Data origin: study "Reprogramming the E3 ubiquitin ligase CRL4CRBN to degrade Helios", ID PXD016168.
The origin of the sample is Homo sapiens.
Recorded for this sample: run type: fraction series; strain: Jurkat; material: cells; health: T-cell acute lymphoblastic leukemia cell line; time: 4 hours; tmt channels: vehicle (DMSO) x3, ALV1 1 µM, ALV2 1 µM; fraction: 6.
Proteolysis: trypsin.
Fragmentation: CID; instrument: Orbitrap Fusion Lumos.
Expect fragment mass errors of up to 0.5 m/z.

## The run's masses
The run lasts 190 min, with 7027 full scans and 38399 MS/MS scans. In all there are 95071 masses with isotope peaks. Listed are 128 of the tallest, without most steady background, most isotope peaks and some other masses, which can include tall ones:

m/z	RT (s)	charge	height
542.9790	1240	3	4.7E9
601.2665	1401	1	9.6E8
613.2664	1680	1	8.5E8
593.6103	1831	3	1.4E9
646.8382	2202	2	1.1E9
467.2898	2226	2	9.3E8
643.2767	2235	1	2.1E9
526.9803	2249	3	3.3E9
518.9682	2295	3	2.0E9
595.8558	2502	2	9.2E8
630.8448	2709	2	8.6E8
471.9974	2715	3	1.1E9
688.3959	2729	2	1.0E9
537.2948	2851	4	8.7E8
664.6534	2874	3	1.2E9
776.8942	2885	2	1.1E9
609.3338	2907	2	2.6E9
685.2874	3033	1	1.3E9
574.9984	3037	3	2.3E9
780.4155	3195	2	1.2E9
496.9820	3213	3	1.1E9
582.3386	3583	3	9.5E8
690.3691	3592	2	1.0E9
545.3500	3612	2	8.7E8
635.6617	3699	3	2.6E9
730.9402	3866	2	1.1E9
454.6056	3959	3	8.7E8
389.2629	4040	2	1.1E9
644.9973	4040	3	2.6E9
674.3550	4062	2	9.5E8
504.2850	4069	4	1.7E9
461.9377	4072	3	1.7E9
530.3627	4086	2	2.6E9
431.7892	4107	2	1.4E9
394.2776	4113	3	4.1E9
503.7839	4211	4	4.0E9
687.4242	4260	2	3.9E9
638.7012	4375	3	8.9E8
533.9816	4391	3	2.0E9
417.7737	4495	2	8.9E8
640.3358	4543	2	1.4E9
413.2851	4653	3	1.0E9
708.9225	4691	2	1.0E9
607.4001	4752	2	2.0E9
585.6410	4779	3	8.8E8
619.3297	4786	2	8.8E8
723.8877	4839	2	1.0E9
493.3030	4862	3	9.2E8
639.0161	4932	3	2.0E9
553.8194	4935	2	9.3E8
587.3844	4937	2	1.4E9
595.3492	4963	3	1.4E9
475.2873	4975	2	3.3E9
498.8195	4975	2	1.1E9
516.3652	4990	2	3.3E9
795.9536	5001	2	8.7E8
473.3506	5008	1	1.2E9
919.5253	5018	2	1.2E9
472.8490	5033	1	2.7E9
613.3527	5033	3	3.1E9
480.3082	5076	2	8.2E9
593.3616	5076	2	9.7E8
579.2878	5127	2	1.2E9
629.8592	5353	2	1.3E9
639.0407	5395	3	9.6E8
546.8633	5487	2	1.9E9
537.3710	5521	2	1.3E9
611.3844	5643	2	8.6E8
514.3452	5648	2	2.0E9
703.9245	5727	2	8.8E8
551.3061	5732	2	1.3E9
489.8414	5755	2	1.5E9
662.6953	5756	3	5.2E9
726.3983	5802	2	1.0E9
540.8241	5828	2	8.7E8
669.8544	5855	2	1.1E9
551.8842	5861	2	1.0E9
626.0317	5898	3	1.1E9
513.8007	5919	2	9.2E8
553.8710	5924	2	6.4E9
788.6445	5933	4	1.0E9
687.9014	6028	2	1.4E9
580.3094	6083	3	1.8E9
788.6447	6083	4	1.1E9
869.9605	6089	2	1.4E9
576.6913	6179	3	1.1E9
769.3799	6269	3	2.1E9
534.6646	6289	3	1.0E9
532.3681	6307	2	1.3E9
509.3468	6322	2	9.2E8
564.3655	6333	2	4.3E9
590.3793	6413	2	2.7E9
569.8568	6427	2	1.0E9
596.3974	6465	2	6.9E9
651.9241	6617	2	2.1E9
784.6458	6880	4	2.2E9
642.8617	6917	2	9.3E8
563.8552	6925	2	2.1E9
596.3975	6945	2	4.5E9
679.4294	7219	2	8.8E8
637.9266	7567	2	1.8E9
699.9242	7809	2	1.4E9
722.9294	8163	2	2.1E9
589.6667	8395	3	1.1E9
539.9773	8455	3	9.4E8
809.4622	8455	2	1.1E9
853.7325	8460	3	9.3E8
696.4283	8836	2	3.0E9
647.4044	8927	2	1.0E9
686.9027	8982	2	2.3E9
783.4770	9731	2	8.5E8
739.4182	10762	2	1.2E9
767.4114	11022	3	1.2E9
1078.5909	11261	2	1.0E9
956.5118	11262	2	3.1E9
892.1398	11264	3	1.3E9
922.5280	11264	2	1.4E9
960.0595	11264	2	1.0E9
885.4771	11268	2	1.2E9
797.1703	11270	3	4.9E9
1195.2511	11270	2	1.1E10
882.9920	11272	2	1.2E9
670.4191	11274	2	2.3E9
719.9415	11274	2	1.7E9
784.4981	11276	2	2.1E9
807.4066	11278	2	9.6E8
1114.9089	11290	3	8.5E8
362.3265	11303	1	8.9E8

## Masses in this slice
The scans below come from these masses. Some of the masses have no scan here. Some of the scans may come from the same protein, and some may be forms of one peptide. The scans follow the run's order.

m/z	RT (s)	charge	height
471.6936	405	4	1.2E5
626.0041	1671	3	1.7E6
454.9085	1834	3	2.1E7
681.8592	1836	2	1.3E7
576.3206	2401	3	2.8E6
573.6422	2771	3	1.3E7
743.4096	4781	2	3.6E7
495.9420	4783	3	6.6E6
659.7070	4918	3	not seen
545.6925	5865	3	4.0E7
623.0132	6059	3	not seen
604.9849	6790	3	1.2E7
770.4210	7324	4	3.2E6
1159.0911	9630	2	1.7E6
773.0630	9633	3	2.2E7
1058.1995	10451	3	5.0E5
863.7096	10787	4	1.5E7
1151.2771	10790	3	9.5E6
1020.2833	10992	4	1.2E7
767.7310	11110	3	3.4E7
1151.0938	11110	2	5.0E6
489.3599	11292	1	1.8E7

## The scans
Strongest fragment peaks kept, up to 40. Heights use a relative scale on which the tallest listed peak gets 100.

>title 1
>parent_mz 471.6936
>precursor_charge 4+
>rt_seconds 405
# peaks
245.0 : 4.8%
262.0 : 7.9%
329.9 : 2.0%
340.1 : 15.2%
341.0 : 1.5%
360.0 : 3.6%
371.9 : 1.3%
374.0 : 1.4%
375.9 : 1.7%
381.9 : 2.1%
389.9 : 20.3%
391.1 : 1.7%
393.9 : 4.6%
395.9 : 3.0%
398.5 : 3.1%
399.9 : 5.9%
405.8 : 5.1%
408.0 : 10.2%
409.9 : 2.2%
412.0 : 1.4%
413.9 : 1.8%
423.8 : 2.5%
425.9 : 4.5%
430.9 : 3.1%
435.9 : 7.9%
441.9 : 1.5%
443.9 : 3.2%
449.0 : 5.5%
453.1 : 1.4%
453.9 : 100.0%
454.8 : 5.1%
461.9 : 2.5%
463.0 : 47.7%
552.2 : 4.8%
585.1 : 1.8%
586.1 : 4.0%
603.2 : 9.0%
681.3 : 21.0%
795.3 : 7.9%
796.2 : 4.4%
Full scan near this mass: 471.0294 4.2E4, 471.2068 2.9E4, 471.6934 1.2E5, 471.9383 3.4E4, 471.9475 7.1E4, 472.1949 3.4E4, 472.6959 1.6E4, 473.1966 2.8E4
Candidate peptides: unidentified

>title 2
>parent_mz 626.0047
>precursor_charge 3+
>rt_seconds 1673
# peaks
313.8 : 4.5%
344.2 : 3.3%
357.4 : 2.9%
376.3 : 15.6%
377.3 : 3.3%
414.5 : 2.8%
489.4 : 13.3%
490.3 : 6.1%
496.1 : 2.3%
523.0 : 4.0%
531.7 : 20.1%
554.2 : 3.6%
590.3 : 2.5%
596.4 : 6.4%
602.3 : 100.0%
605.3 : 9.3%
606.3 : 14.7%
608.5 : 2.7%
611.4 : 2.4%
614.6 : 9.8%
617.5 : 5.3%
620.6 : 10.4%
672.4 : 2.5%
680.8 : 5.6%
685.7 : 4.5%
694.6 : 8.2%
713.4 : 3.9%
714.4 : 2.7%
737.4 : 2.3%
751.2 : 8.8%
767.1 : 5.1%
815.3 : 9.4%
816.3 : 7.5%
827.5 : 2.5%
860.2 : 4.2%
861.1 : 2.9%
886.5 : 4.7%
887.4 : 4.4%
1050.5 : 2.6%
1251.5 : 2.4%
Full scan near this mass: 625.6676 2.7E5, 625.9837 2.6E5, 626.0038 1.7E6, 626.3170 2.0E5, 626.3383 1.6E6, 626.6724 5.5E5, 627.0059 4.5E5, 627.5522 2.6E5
Candidate peptides:
* [+229.1629]-NPSTADAYNSHLK[+229.1629] (high, 99%)
Protein: Spermatogenesis-associated protein 33 (SPATA33, Q96N06)
Matched peaks:
y1 376.3
y2 489.4
y3++ 313.8
y4 713.4
y4++ 357.4
y5 827.5
y7++ 531.7
y12++ 767.1
b1 344.2
b6 815.3
b7 886.5
b11++ 694.6
b12++ 751.2
y3-H2O 608.5
y1 iso1 377.3

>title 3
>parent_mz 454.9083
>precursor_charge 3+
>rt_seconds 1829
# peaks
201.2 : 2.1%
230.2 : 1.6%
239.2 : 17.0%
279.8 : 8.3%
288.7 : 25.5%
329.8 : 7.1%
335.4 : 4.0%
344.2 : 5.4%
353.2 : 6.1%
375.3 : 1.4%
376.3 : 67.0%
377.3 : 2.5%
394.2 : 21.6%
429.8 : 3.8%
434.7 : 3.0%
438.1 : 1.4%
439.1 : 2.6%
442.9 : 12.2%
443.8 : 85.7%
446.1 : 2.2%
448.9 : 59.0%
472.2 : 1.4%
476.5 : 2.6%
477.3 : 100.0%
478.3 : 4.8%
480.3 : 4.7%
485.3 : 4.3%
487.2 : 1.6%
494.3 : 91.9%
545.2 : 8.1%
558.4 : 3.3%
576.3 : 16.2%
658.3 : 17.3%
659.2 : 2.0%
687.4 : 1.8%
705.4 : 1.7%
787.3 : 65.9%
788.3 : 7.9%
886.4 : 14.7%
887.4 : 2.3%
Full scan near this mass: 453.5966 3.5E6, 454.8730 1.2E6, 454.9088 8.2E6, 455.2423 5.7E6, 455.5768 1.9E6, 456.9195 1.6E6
Candidate peptides:
* HDEYLEVTK[+229.1629] (high, 99%)
Protein: Microtubule-associated protein 1A (MAP1A, P78559)
Matched peaks:
y1 376.3
y2 477.3
y2++ 239.2
y3 576.3
y3++ 288.7
y4 705.4
y4++ 353.2
b4 545.2
b5 658.3
b5++ 329.8
b6 787.3
b6++ 394.2
b7 886.4
b7++ 443.8
b8++ 494.3
y3-H2O 558.4
y4-H2O++ 344.2
b7-H2O++ 434.7
b8-H2O++ 485.3
parent-H2O+++ 448.9
y1 iso1 377.3
y2 iso1 478.3
b5 iso1 659.2
b6 iso1 788.3
b7 iso1 887.4

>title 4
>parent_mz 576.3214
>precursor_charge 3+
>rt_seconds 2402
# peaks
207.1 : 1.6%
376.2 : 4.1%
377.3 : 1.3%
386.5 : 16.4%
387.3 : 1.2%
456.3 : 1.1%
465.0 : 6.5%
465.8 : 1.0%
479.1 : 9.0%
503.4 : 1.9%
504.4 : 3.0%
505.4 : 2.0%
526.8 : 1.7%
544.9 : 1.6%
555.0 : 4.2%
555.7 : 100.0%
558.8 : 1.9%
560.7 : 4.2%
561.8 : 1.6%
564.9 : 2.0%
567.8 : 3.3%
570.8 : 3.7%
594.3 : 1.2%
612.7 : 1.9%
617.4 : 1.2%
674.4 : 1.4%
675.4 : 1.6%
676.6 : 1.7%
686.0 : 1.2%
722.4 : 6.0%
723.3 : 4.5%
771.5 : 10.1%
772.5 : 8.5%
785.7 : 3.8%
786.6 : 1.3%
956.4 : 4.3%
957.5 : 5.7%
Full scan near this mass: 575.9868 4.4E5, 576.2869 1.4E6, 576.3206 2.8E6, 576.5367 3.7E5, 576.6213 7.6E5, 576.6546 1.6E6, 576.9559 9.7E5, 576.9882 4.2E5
Candidate peptides:
* [+229.1629]-GC[+57.0215]FQPHPGLQK[+229.1629] (high, 99%)
Protein: Ski oncogene (SKI, P12755)
Matched peaks:
y1 376.2
y2 504.4
y5 771.5
y5++ 386.5
y8++ 567.8
b4 722.4
b6 956.4
b6++ 479.1
b8++ 555.7
y1 iso1 377.3

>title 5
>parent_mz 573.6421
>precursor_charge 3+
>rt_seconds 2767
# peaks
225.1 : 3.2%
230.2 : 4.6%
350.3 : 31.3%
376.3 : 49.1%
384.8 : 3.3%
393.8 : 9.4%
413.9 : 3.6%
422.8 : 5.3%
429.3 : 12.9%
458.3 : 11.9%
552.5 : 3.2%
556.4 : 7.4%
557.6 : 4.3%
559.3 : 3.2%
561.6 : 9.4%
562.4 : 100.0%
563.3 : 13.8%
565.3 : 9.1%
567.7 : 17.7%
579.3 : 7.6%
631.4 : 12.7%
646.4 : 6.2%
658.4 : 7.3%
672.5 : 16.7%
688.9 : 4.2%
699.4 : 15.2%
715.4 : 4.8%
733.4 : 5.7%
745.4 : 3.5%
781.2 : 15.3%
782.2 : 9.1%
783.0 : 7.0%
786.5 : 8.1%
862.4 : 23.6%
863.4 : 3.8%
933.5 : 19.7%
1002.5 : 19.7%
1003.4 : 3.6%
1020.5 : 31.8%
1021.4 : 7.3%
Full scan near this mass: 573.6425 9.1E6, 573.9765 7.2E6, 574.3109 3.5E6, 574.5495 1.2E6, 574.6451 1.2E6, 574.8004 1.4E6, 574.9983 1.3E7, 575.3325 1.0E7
Candidate peptides:
* [+229.1629]-LDTSSEASHWK[+229.1629] (high, 99%)
Protein: Protein arginine N-methyltransferase 9 (PRMT9, Q6P2P2)
Matched peaks:
y1 376.3
y2 562.4
y3 699.4
y3++ 350.3
y4 786.5
y4++ 393.8
y5++ 429.3
y9++ 631.4
y10++ 688.9
b2 458.3
b3 559.3
b4 646.4
b5 733.4
b6 862.4
b7 933.5
b8 1020.5
b9++ 579.3
b10++ 672.5
b5-H2O 715.4
b6-H2O++ 422.8
b8-H2O 1002.5
parent-H2O+++ 567.7
y2 iso1 563.3
b6 iso1 863.4
b8-H2O iso1 1003.4
b8 iso1 1021.4

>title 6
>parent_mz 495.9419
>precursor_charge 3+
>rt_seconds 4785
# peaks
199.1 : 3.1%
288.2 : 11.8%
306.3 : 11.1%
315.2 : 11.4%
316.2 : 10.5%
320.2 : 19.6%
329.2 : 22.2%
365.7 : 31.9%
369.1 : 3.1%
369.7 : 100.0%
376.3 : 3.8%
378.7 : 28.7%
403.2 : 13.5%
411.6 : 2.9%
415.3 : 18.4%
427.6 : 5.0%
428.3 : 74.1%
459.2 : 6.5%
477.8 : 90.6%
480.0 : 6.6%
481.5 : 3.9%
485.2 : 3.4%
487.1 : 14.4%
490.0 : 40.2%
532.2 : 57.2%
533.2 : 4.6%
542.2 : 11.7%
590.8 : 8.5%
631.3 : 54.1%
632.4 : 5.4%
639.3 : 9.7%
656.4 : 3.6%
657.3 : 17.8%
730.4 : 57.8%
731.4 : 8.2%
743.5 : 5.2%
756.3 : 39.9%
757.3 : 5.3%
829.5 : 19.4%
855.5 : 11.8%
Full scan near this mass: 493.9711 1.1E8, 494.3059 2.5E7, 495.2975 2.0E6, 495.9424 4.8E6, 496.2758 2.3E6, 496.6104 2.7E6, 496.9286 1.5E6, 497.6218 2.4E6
Candidate peptides:
* [+229.1629]-DNPTVVVEDLR (high, 99%)
Protein: Arf-GAP with coiled-coil, ANK repeat and PH domain-containing protein 2 (ACAP2, Q15057)
Matched peaks:
y2 288.2
y3 403.2
y4 532.2
y5 631.3
y6 730.4
y6++ 365.7
y7 829.5
y7++ 415.3
b2 459.2
b4 657.3
b4++ 329.2
b5 756.3
b5++ 378.7
b6 855.5
b6++ 428.3
b7++ 477.8
b8++ 542.2
b10++ 656.4
b4-H2O 639.3
b5-H2O++ 369.7
b9-H2O++ 590.8
parent-H2O+++ 490.0
y5 iso1 632.4
y6 iso1 731.4
b5 iso1 757.3

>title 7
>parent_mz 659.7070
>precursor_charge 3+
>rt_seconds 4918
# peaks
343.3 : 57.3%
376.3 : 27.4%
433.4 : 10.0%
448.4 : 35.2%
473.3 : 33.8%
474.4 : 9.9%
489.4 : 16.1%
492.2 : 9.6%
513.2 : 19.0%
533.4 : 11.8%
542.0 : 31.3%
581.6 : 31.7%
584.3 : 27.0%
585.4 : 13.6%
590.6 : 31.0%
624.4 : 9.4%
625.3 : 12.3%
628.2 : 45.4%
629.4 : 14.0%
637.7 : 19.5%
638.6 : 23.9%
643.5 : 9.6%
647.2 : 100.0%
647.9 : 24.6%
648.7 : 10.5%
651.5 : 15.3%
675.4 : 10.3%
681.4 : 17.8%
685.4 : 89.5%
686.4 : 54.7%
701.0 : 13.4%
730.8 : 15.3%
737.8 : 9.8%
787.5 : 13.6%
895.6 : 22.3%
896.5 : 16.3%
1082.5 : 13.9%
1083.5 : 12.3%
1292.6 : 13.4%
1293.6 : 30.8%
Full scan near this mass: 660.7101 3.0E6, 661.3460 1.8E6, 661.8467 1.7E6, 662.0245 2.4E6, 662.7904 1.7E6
Candidate peptides:
* [+229.1629]-VPSAPGQESPIPDPK[+229.1629] (high, 99%)
Protein: Microtubule-associated protein 1A (MAP1A, P78559)
Matched peaks:
y1 376.3
y2 473.3
y4 685.4
y4++ 343.3
y6 895.6
y6++ 448.4
y7++ 492.2
b3 513.2
b4 584.3
b5 681.4
b9 1082.5
b9++ 542.0
b10++ 590.6
b11 1292.6
b11++ 647.2
b8-H2O++ 489.4
b10-H2O++ 581.6
y2 iso1 474.4
b4 iso1 585.4
y6 iso1 896.5

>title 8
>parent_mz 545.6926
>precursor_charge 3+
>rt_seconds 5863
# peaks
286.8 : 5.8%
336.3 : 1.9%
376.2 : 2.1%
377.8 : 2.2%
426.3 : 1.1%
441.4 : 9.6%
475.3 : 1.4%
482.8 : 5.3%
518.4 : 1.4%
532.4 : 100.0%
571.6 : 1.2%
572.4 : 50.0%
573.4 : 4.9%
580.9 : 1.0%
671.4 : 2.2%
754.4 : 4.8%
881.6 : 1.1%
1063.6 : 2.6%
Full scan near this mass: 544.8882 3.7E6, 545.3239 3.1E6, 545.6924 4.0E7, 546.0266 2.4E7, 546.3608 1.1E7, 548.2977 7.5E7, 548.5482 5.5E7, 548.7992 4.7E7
Candidate peptides:
* K[+229.1629]GPELPLVPVK[+229.1629] (medium, 80%)
* [+229.1629]-KGPELPLVPVK[+229.1629] (very low, 20%)
The doubt is over which residue is modified.
Protein: U5 small nuclear ribonucleoprotein 40 kDa protein (SNRNP40, Q96DI7)
Matched peaks, assuming the first:
y1 376.2
y2 475.3
y3 572.4
y3++ 286.8
y4 671.4
y6 881.6
y6++ 441.4
b5 754.4
b5++ 377.8
b7++ 482.8
b8 1063.6
b8++ 532.4
y3 iso1 573.4

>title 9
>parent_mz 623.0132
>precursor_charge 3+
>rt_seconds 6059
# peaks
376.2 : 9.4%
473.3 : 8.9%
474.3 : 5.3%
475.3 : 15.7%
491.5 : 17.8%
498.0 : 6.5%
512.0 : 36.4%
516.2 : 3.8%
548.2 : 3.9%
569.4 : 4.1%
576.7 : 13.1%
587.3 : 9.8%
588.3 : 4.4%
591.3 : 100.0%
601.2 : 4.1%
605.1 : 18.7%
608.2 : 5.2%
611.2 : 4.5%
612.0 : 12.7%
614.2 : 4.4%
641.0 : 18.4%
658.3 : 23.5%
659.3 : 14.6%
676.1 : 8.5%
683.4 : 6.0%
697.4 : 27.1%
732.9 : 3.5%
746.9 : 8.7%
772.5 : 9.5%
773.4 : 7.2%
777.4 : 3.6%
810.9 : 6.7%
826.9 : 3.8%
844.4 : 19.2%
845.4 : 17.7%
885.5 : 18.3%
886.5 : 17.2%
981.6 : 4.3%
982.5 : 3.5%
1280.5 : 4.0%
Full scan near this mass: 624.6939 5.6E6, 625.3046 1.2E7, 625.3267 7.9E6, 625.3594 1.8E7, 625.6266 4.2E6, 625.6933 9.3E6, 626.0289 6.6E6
Candidate peptides:
* [+229.1629]-ENVSLLHWAAINNR as its M+1 isotope (high, 99%)
Protein: Palmitoyltransferase ZDHHC13 (ZDHHC13, Q8IUH4)
Matched peaks:
y4 516.2
y5 587.3
y6 658.3
y7 844.4
y8 981.6
y8++ 491.5
y12++ 697.4
b2 473.3
b5 772.5
b6 885.5
b7++ 512.0
b8++ 605.1
b10++ 676.1
b11++ 732.9
y5-H2O 569.4
y5 iso1 588.3

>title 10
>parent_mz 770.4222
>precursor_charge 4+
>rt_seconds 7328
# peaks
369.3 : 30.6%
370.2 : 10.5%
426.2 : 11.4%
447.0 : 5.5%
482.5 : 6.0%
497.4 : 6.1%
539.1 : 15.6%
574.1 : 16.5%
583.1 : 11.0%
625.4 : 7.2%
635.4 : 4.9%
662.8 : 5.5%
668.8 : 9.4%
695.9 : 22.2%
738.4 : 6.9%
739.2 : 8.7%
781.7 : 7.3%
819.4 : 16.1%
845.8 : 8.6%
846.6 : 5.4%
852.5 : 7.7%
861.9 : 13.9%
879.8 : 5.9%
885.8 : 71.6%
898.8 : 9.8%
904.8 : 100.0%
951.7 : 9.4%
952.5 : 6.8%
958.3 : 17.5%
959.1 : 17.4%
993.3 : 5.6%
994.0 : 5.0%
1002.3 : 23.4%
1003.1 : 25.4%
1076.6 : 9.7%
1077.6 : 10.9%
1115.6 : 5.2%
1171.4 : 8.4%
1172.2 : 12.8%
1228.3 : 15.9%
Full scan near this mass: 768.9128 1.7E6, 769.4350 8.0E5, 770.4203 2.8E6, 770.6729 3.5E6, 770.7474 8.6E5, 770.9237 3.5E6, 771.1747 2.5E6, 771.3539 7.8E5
Candidate peptides:
* [+229.1629]-HELLLGAGSGPGAGQQQATPGALLQAGPPR (fairly high, 90%)
Protein: U5 small nuclear ribonucleoprotein 40 kDa protein (SNRNP40, Q96DI7)
Matched peaks:
y3 369.3
y4 426.2
y5 497.4
y6 625.4
y7 738.4
y11 1076.6
y11++ 539.1
y17++ 845.8
y20++ 958.3
b6++ 447.0
b7++ 482.5
b10++ 583.1
b13++ 695.9
b18++ 951.7
b19++ 1002.3
b23++ 1171.4
y3 iso1 370.2

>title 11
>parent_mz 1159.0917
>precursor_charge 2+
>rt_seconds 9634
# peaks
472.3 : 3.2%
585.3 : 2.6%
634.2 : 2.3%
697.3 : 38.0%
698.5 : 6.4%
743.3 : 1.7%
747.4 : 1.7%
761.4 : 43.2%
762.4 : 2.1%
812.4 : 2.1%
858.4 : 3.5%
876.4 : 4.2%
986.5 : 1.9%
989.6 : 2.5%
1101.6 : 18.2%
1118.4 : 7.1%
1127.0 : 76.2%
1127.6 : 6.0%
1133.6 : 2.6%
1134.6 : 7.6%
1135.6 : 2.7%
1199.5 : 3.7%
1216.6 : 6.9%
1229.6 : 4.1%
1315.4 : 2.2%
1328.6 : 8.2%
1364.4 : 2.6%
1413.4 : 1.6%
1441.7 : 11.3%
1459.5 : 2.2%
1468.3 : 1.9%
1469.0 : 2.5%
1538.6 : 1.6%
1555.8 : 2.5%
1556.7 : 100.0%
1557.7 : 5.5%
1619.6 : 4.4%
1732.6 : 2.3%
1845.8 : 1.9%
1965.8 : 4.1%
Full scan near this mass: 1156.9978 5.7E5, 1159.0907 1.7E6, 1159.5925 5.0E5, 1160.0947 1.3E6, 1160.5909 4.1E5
Candidate peptides:
* [+229.1629]-IELLC[+57.0215]QDQVLDPNM[+15.9949]DLR (high, 99%)
Protein: WD repeat-containing protein 48 (WDR48, Q8TAF3)
Matched peaks:
y6 761.4
y7 876.4
y8 989.6
y10 1216.6
y13 1619.6
y15 1845.8
b2 472.3
b3 585.3
b6 986.5
b7 1101.6
b8 1229.6
b9 1328.6
b10 1441.7
b11 1556.7
y6-H2O 743.3
y10-NH3 1199.5
y6 iso1 762.4
b11 iso1 1557.7

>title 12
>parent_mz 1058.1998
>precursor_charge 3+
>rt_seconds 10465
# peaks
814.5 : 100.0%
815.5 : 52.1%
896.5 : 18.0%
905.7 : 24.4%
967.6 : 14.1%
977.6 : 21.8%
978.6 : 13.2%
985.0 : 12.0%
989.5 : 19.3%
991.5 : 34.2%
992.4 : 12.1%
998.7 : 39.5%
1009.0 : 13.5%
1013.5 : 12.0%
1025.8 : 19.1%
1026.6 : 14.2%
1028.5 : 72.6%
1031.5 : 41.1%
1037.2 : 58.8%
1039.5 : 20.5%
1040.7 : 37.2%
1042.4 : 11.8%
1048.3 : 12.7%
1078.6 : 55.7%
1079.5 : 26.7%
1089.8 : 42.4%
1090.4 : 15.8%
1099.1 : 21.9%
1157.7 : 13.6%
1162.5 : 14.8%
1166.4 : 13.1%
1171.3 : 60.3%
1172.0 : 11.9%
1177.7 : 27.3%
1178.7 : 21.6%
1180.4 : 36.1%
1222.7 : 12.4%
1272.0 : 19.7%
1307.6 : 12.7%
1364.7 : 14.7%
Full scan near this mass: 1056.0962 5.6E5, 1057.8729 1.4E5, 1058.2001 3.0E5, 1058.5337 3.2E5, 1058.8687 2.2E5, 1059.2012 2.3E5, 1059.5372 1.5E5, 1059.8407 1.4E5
Candidate peptides:
* [+229.1629]-TM[+15.9949]YWLDGGHSGGSNTWVTYPEVLK[+229.1629] (fairly high, 90%)
Protein: Mitochondrial protein C2orf69 (C2orf69, Q8N8R5)
Matched peaks:
y5 814.5
y6 977.6
y7 1078.6
y8 1177.7
y17++ 1031.5
b15++ 905.7
b16++ 998.7
b17++ 1048.3
b19++ 1180.4
b15-H2O++ 896.5
b16-H2O++ 989.5
y5 iso1 815.5
y6 iso1 978.6
y7 iso1 1079.5
y8 iso1 1178.7

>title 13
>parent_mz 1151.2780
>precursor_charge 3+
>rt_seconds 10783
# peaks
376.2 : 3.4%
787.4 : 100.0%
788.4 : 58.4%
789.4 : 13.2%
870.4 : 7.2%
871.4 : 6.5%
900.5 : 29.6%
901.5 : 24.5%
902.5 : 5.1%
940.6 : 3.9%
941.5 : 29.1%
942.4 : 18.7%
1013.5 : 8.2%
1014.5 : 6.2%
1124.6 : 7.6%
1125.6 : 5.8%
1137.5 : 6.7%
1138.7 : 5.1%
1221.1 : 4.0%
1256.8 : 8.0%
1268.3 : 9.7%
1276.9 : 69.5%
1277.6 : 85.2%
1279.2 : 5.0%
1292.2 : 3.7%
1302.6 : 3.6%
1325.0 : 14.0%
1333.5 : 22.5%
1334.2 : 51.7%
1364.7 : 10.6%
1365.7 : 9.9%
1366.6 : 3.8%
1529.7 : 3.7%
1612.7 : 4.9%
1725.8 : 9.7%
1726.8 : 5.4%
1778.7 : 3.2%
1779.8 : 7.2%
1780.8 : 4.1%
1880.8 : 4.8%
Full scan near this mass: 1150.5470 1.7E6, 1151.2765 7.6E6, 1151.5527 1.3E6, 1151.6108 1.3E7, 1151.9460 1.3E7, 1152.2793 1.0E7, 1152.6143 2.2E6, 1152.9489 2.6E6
Candidate peptides:
* [+229.1629]-SPQAQEAPVNIDEGLTGC[+57.0215]TIQLLPAQDK[+229.1629] (fairly high, 90%)
Protein: Microtubule-associated protein 1A (MAP1A, P78559)
Matched peaks:
y1 376.2
y5 787.4
y6 900.5
y7 1013.5
b6 870.4
b7 941.5
b9 1137.5
b11 1364.7
b15 1778.7
b16++ 940.6
b22++ 1276.9
b23++ 1333.5
y8-NH3 1124.6
b27-H2O++ 1529.7
y5 iso1 788.4
b7 iso1 942.4
y7 iso1 1014.5
y8-NH3 iso1 1125.6
b11 iso1 1365.7

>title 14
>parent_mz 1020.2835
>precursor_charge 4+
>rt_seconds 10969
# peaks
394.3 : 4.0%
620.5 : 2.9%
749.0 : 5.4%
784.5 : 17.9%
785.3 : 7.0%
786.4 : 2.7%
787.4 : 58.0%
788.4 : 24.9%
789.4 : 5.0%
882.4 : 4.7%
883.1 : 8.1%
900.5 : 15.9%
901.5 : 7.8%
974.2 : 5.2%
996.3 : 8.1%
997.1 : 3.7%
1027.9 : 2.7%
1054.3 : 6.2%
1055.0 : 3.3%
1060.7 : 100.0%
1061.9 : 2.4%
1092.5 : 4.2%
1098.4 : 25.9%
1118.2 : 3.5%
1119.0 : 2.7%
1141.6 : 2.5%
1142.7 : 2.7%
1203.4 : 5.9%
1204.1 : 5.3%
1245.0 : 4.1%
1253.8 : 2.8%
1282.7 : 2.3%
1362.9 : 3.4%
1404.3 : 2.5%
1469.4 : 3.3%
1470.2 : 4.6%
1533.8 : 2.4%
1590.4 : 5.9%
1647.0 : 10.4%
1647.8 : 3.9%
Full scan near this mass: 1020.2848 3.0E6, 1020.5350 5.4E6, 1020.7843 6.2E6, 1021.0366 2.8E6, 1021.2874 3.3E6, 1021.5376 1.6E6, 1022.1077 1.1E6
Compared with scan 13, the neutral mass is about 626.29 Da heavier. Recurring here: that scan's y5 and y6. Shifted by that mass, divided by the ion's charge: that scan's b16++ to 1253.8 (b21++ here).
Candidate peptides:
* [+229.1629]-VPPPRS[+79.9663]PQAQEAPVNIDEGLTGC[+57.0215]TIQLLPAQDK[+229.1629] (medium, 70%)
Protein: Microtubule-associated protein 1A (MAP1A, P78559), if the peptide is right
Matched peaks:
y5 787.4
y5++ 394.3
y6 900.5
b11++ 749.0
b12++ 784.5
b16++ 996.3
b18++ 1118.2
b20++ 1203.4
b21++ 1253.8
b25++ 1469.4
y5 iso1 788.4
y6 iso1 901.5

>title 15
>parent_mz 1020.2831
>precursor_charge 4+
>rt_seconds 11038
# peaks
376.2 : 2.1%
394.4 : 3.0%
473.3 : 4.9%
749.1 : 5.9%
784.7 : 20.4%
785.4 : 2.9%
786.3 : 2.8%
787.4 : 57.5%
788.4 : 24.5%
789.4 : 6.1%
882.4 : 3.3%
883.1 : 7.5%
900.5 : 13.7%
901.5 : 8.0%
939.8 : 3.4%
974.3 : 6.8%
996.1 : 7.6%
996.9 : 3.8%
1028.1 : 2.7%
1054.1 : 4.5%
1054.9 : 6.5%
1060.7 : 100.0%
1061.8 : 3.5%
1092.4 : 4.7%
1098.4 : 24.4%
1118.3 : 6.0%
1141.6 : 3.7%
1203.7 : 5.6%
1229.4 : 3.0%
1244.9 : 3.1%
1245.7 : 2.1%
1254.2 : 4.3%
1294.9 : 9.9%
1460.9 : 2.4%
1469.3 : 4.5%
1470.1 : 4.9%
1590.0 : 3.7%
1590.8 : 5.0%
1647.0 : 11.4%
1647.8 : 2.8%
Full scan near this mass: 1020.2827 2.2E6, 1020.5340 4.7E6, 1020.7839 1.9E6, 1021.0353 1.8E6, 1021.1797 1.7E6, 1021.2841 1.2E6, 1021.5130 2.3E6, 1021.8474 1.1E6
Against scan 13, the neutral mass is about 626.29 Da heavier. Shared peaks include that scan's y1, y5 and y6. Moved by the same mass, divided by the ion's charge: that scan's b22++ to 1590.0 (b27++ here).
Candidate peptides:
* [+229.1629]-VPPPRS[+79.9663]PQAQEAPVNIDEGLTGC[+57.0215]TIQLLPAQDK[+229.1629] (medium, 70%)
Protein: Microtubule-associated protein 1A (MAP1A, P78559), if the peptide is right
Matched peaks:
y1 376.2
y5 787.4
y5++ 394.4
y6 900.5
b11++ 749.1
b12++ 784.7
b15++ 939.8
b18++ 1118.3
b25++ 1469.3
b27++ 1590.0
y2-H2O 473.3
y5 iso1 788.4
y6 iso1 901.5

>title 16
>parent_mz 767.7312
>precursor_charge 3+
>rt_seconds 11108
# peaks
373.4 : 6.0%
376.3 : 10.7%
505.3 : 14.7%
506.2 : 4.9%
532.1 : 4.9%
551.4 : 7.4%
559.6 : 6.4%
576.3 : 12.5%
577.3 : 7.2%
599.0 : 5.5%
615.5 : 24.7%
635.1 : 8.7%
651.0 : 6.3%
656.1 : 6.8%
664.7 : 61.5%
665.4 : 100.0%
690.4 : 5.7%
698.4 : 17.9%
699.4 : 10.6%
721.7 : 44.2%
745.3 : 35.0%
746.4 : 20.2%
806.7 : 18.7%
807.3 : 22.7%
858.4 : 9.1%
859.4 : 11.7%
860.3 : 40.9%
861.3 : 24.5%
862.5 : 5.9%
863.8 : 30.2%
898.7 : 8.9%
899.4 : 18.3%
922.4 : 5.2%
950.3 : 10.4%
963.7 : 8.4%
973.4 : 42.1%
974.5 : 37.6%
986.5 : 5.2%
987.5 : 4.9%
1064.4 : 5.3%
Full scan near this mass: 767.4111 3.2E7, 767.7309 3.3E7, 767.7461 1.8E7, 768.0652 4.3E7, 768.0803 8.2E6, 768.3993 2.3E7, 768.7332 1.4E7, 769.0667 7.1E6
Against scan 11, this peptide measures about 16.00 Da lighter. Recurring here: scan 11's b6. Moved by the same mass: scan 11's y6 to 745.3, y7 to 860.3, y8 to 973.4.
Candidate peptides:
* [+229.1629]-IELLC[+57.0215]QDQVLDPNMDLR (fairly high, 90%)
Protein: WD repeat-containing protein 48 (WDR48, Q8TAF3)
Matched peaks:
y6 745.3
y6++ 373.4
y7 860.3
y8 973.4
y14++ 859.4
b4 698.4
b5 858.4
b6 986.5
b8++ 615.5
b9++ 664.7
b10++ 721.7
b14++ 950.3
b16++ 1064.4
b4 iso1 699.4
y6 iso1 746.4
y7 iso1 861.3

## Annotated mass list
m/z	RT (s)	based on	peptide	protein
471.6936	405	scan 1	not assigned	-
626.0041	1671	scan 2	[+229.1629]-NPSTADAYNSHLK[+229.1629]	SPATA33
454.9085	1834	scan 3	HDEYLEVTK[+229.1629]	MAP1A
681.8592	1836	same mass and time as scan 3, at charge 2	HDEYLEVTK[+229.1629]	MAP1A
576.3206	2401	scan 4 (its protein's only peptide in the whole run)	[+229.1629]-GC[+57.0215]FQPHPGLQK[+229.1629]	SKI (rests on one peptide)
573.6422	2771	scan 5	[+229.1629]-LDTSSEASHWK[+229.1629]	PRMT9
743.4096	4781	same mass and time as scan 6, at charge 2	[+229.1629]-DNPTVVVEDLR	ACAP2
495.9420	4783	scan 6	[+229.1629]-DNPTVVVEDLR	ACAP2
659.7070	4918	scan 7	[+229.1629]-VPSAPGQESPIPDPK[+229.1629]	MAP1A
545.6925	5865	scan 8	K[+229.1629]GPELPLVPVK[+229.1629] (site uncertain)	SNRNP40
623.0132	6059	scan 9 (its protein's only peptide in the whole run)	[+229.1629]-ENVSLLHWAAINNR as its M+1 isotope	ZDHHC13 (rests on one peptide)
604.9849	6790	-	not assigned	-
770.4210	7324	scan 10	[+229.1629]-HELLLGAGSGPGAGQQQATPGALLQAGPPR	SNRNP40
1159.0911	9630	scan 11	[+229.1629]-IELLC[+57.0215]QDQVLDPNM[+15.9949]DLR	WDR48
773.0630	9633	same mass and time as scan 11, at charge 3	[+229.1629]-IELLC[+57.0215]QDQVLDPNM[+15.9949]DLR	WDR48
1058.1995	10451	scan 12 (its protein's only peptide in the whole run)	[+229.1629]-TM[+15.9949]YWLDGGHSGGSNTWVTYPEVLK[+229.1629]	C2orf69 (rests on one peptide)
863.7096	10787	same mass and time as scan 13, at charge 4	[+229.1629]-SPQAQEAPVNIDEGLTGC[+57.0215]TIQLLPAQDK[+229.1629]	MAP1A
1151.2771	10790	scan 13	[+229.1629]-SPQAQEAPVNIDEGLTGC[+57.0215]TIQLLPAQDK[+229.1629]	MAP1A
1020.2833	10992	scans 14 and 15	[+229.1629]-VPPPRS[+79.9663]PQAQEAPVNIDEGLTGC[+57.0215]TIQLLPAQDK[+229.1629] (uncertain)	MAP1A, if the peptide is right
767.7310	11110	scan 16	[+229.1629]-IELLC[+57.0215]QDQVLDPNMDLR	WDR48
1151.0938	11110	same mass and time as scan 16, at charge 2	[+229.1629]-IELLC[+57.0215]QDQVLDPNMDLR	WDR48
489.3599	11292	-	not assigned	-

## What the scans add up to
- Scans 3, 7 and 13: 3 peptides of Microtubule-associated protein 1A (MAP1A, P78559). These scans cover residues 1069-1096, 1810-1824 and 2214-2222 of its 2803 residues. Scans 14 and 15 may belong here too.
- Scans 8 and 10: 2 peptides of U5 small nuclear ribonucleoprotein 40 kDa protein (SNRNP40, Q96DI7). These scans cover residues 8-18 and 22-51 of its 357 residues.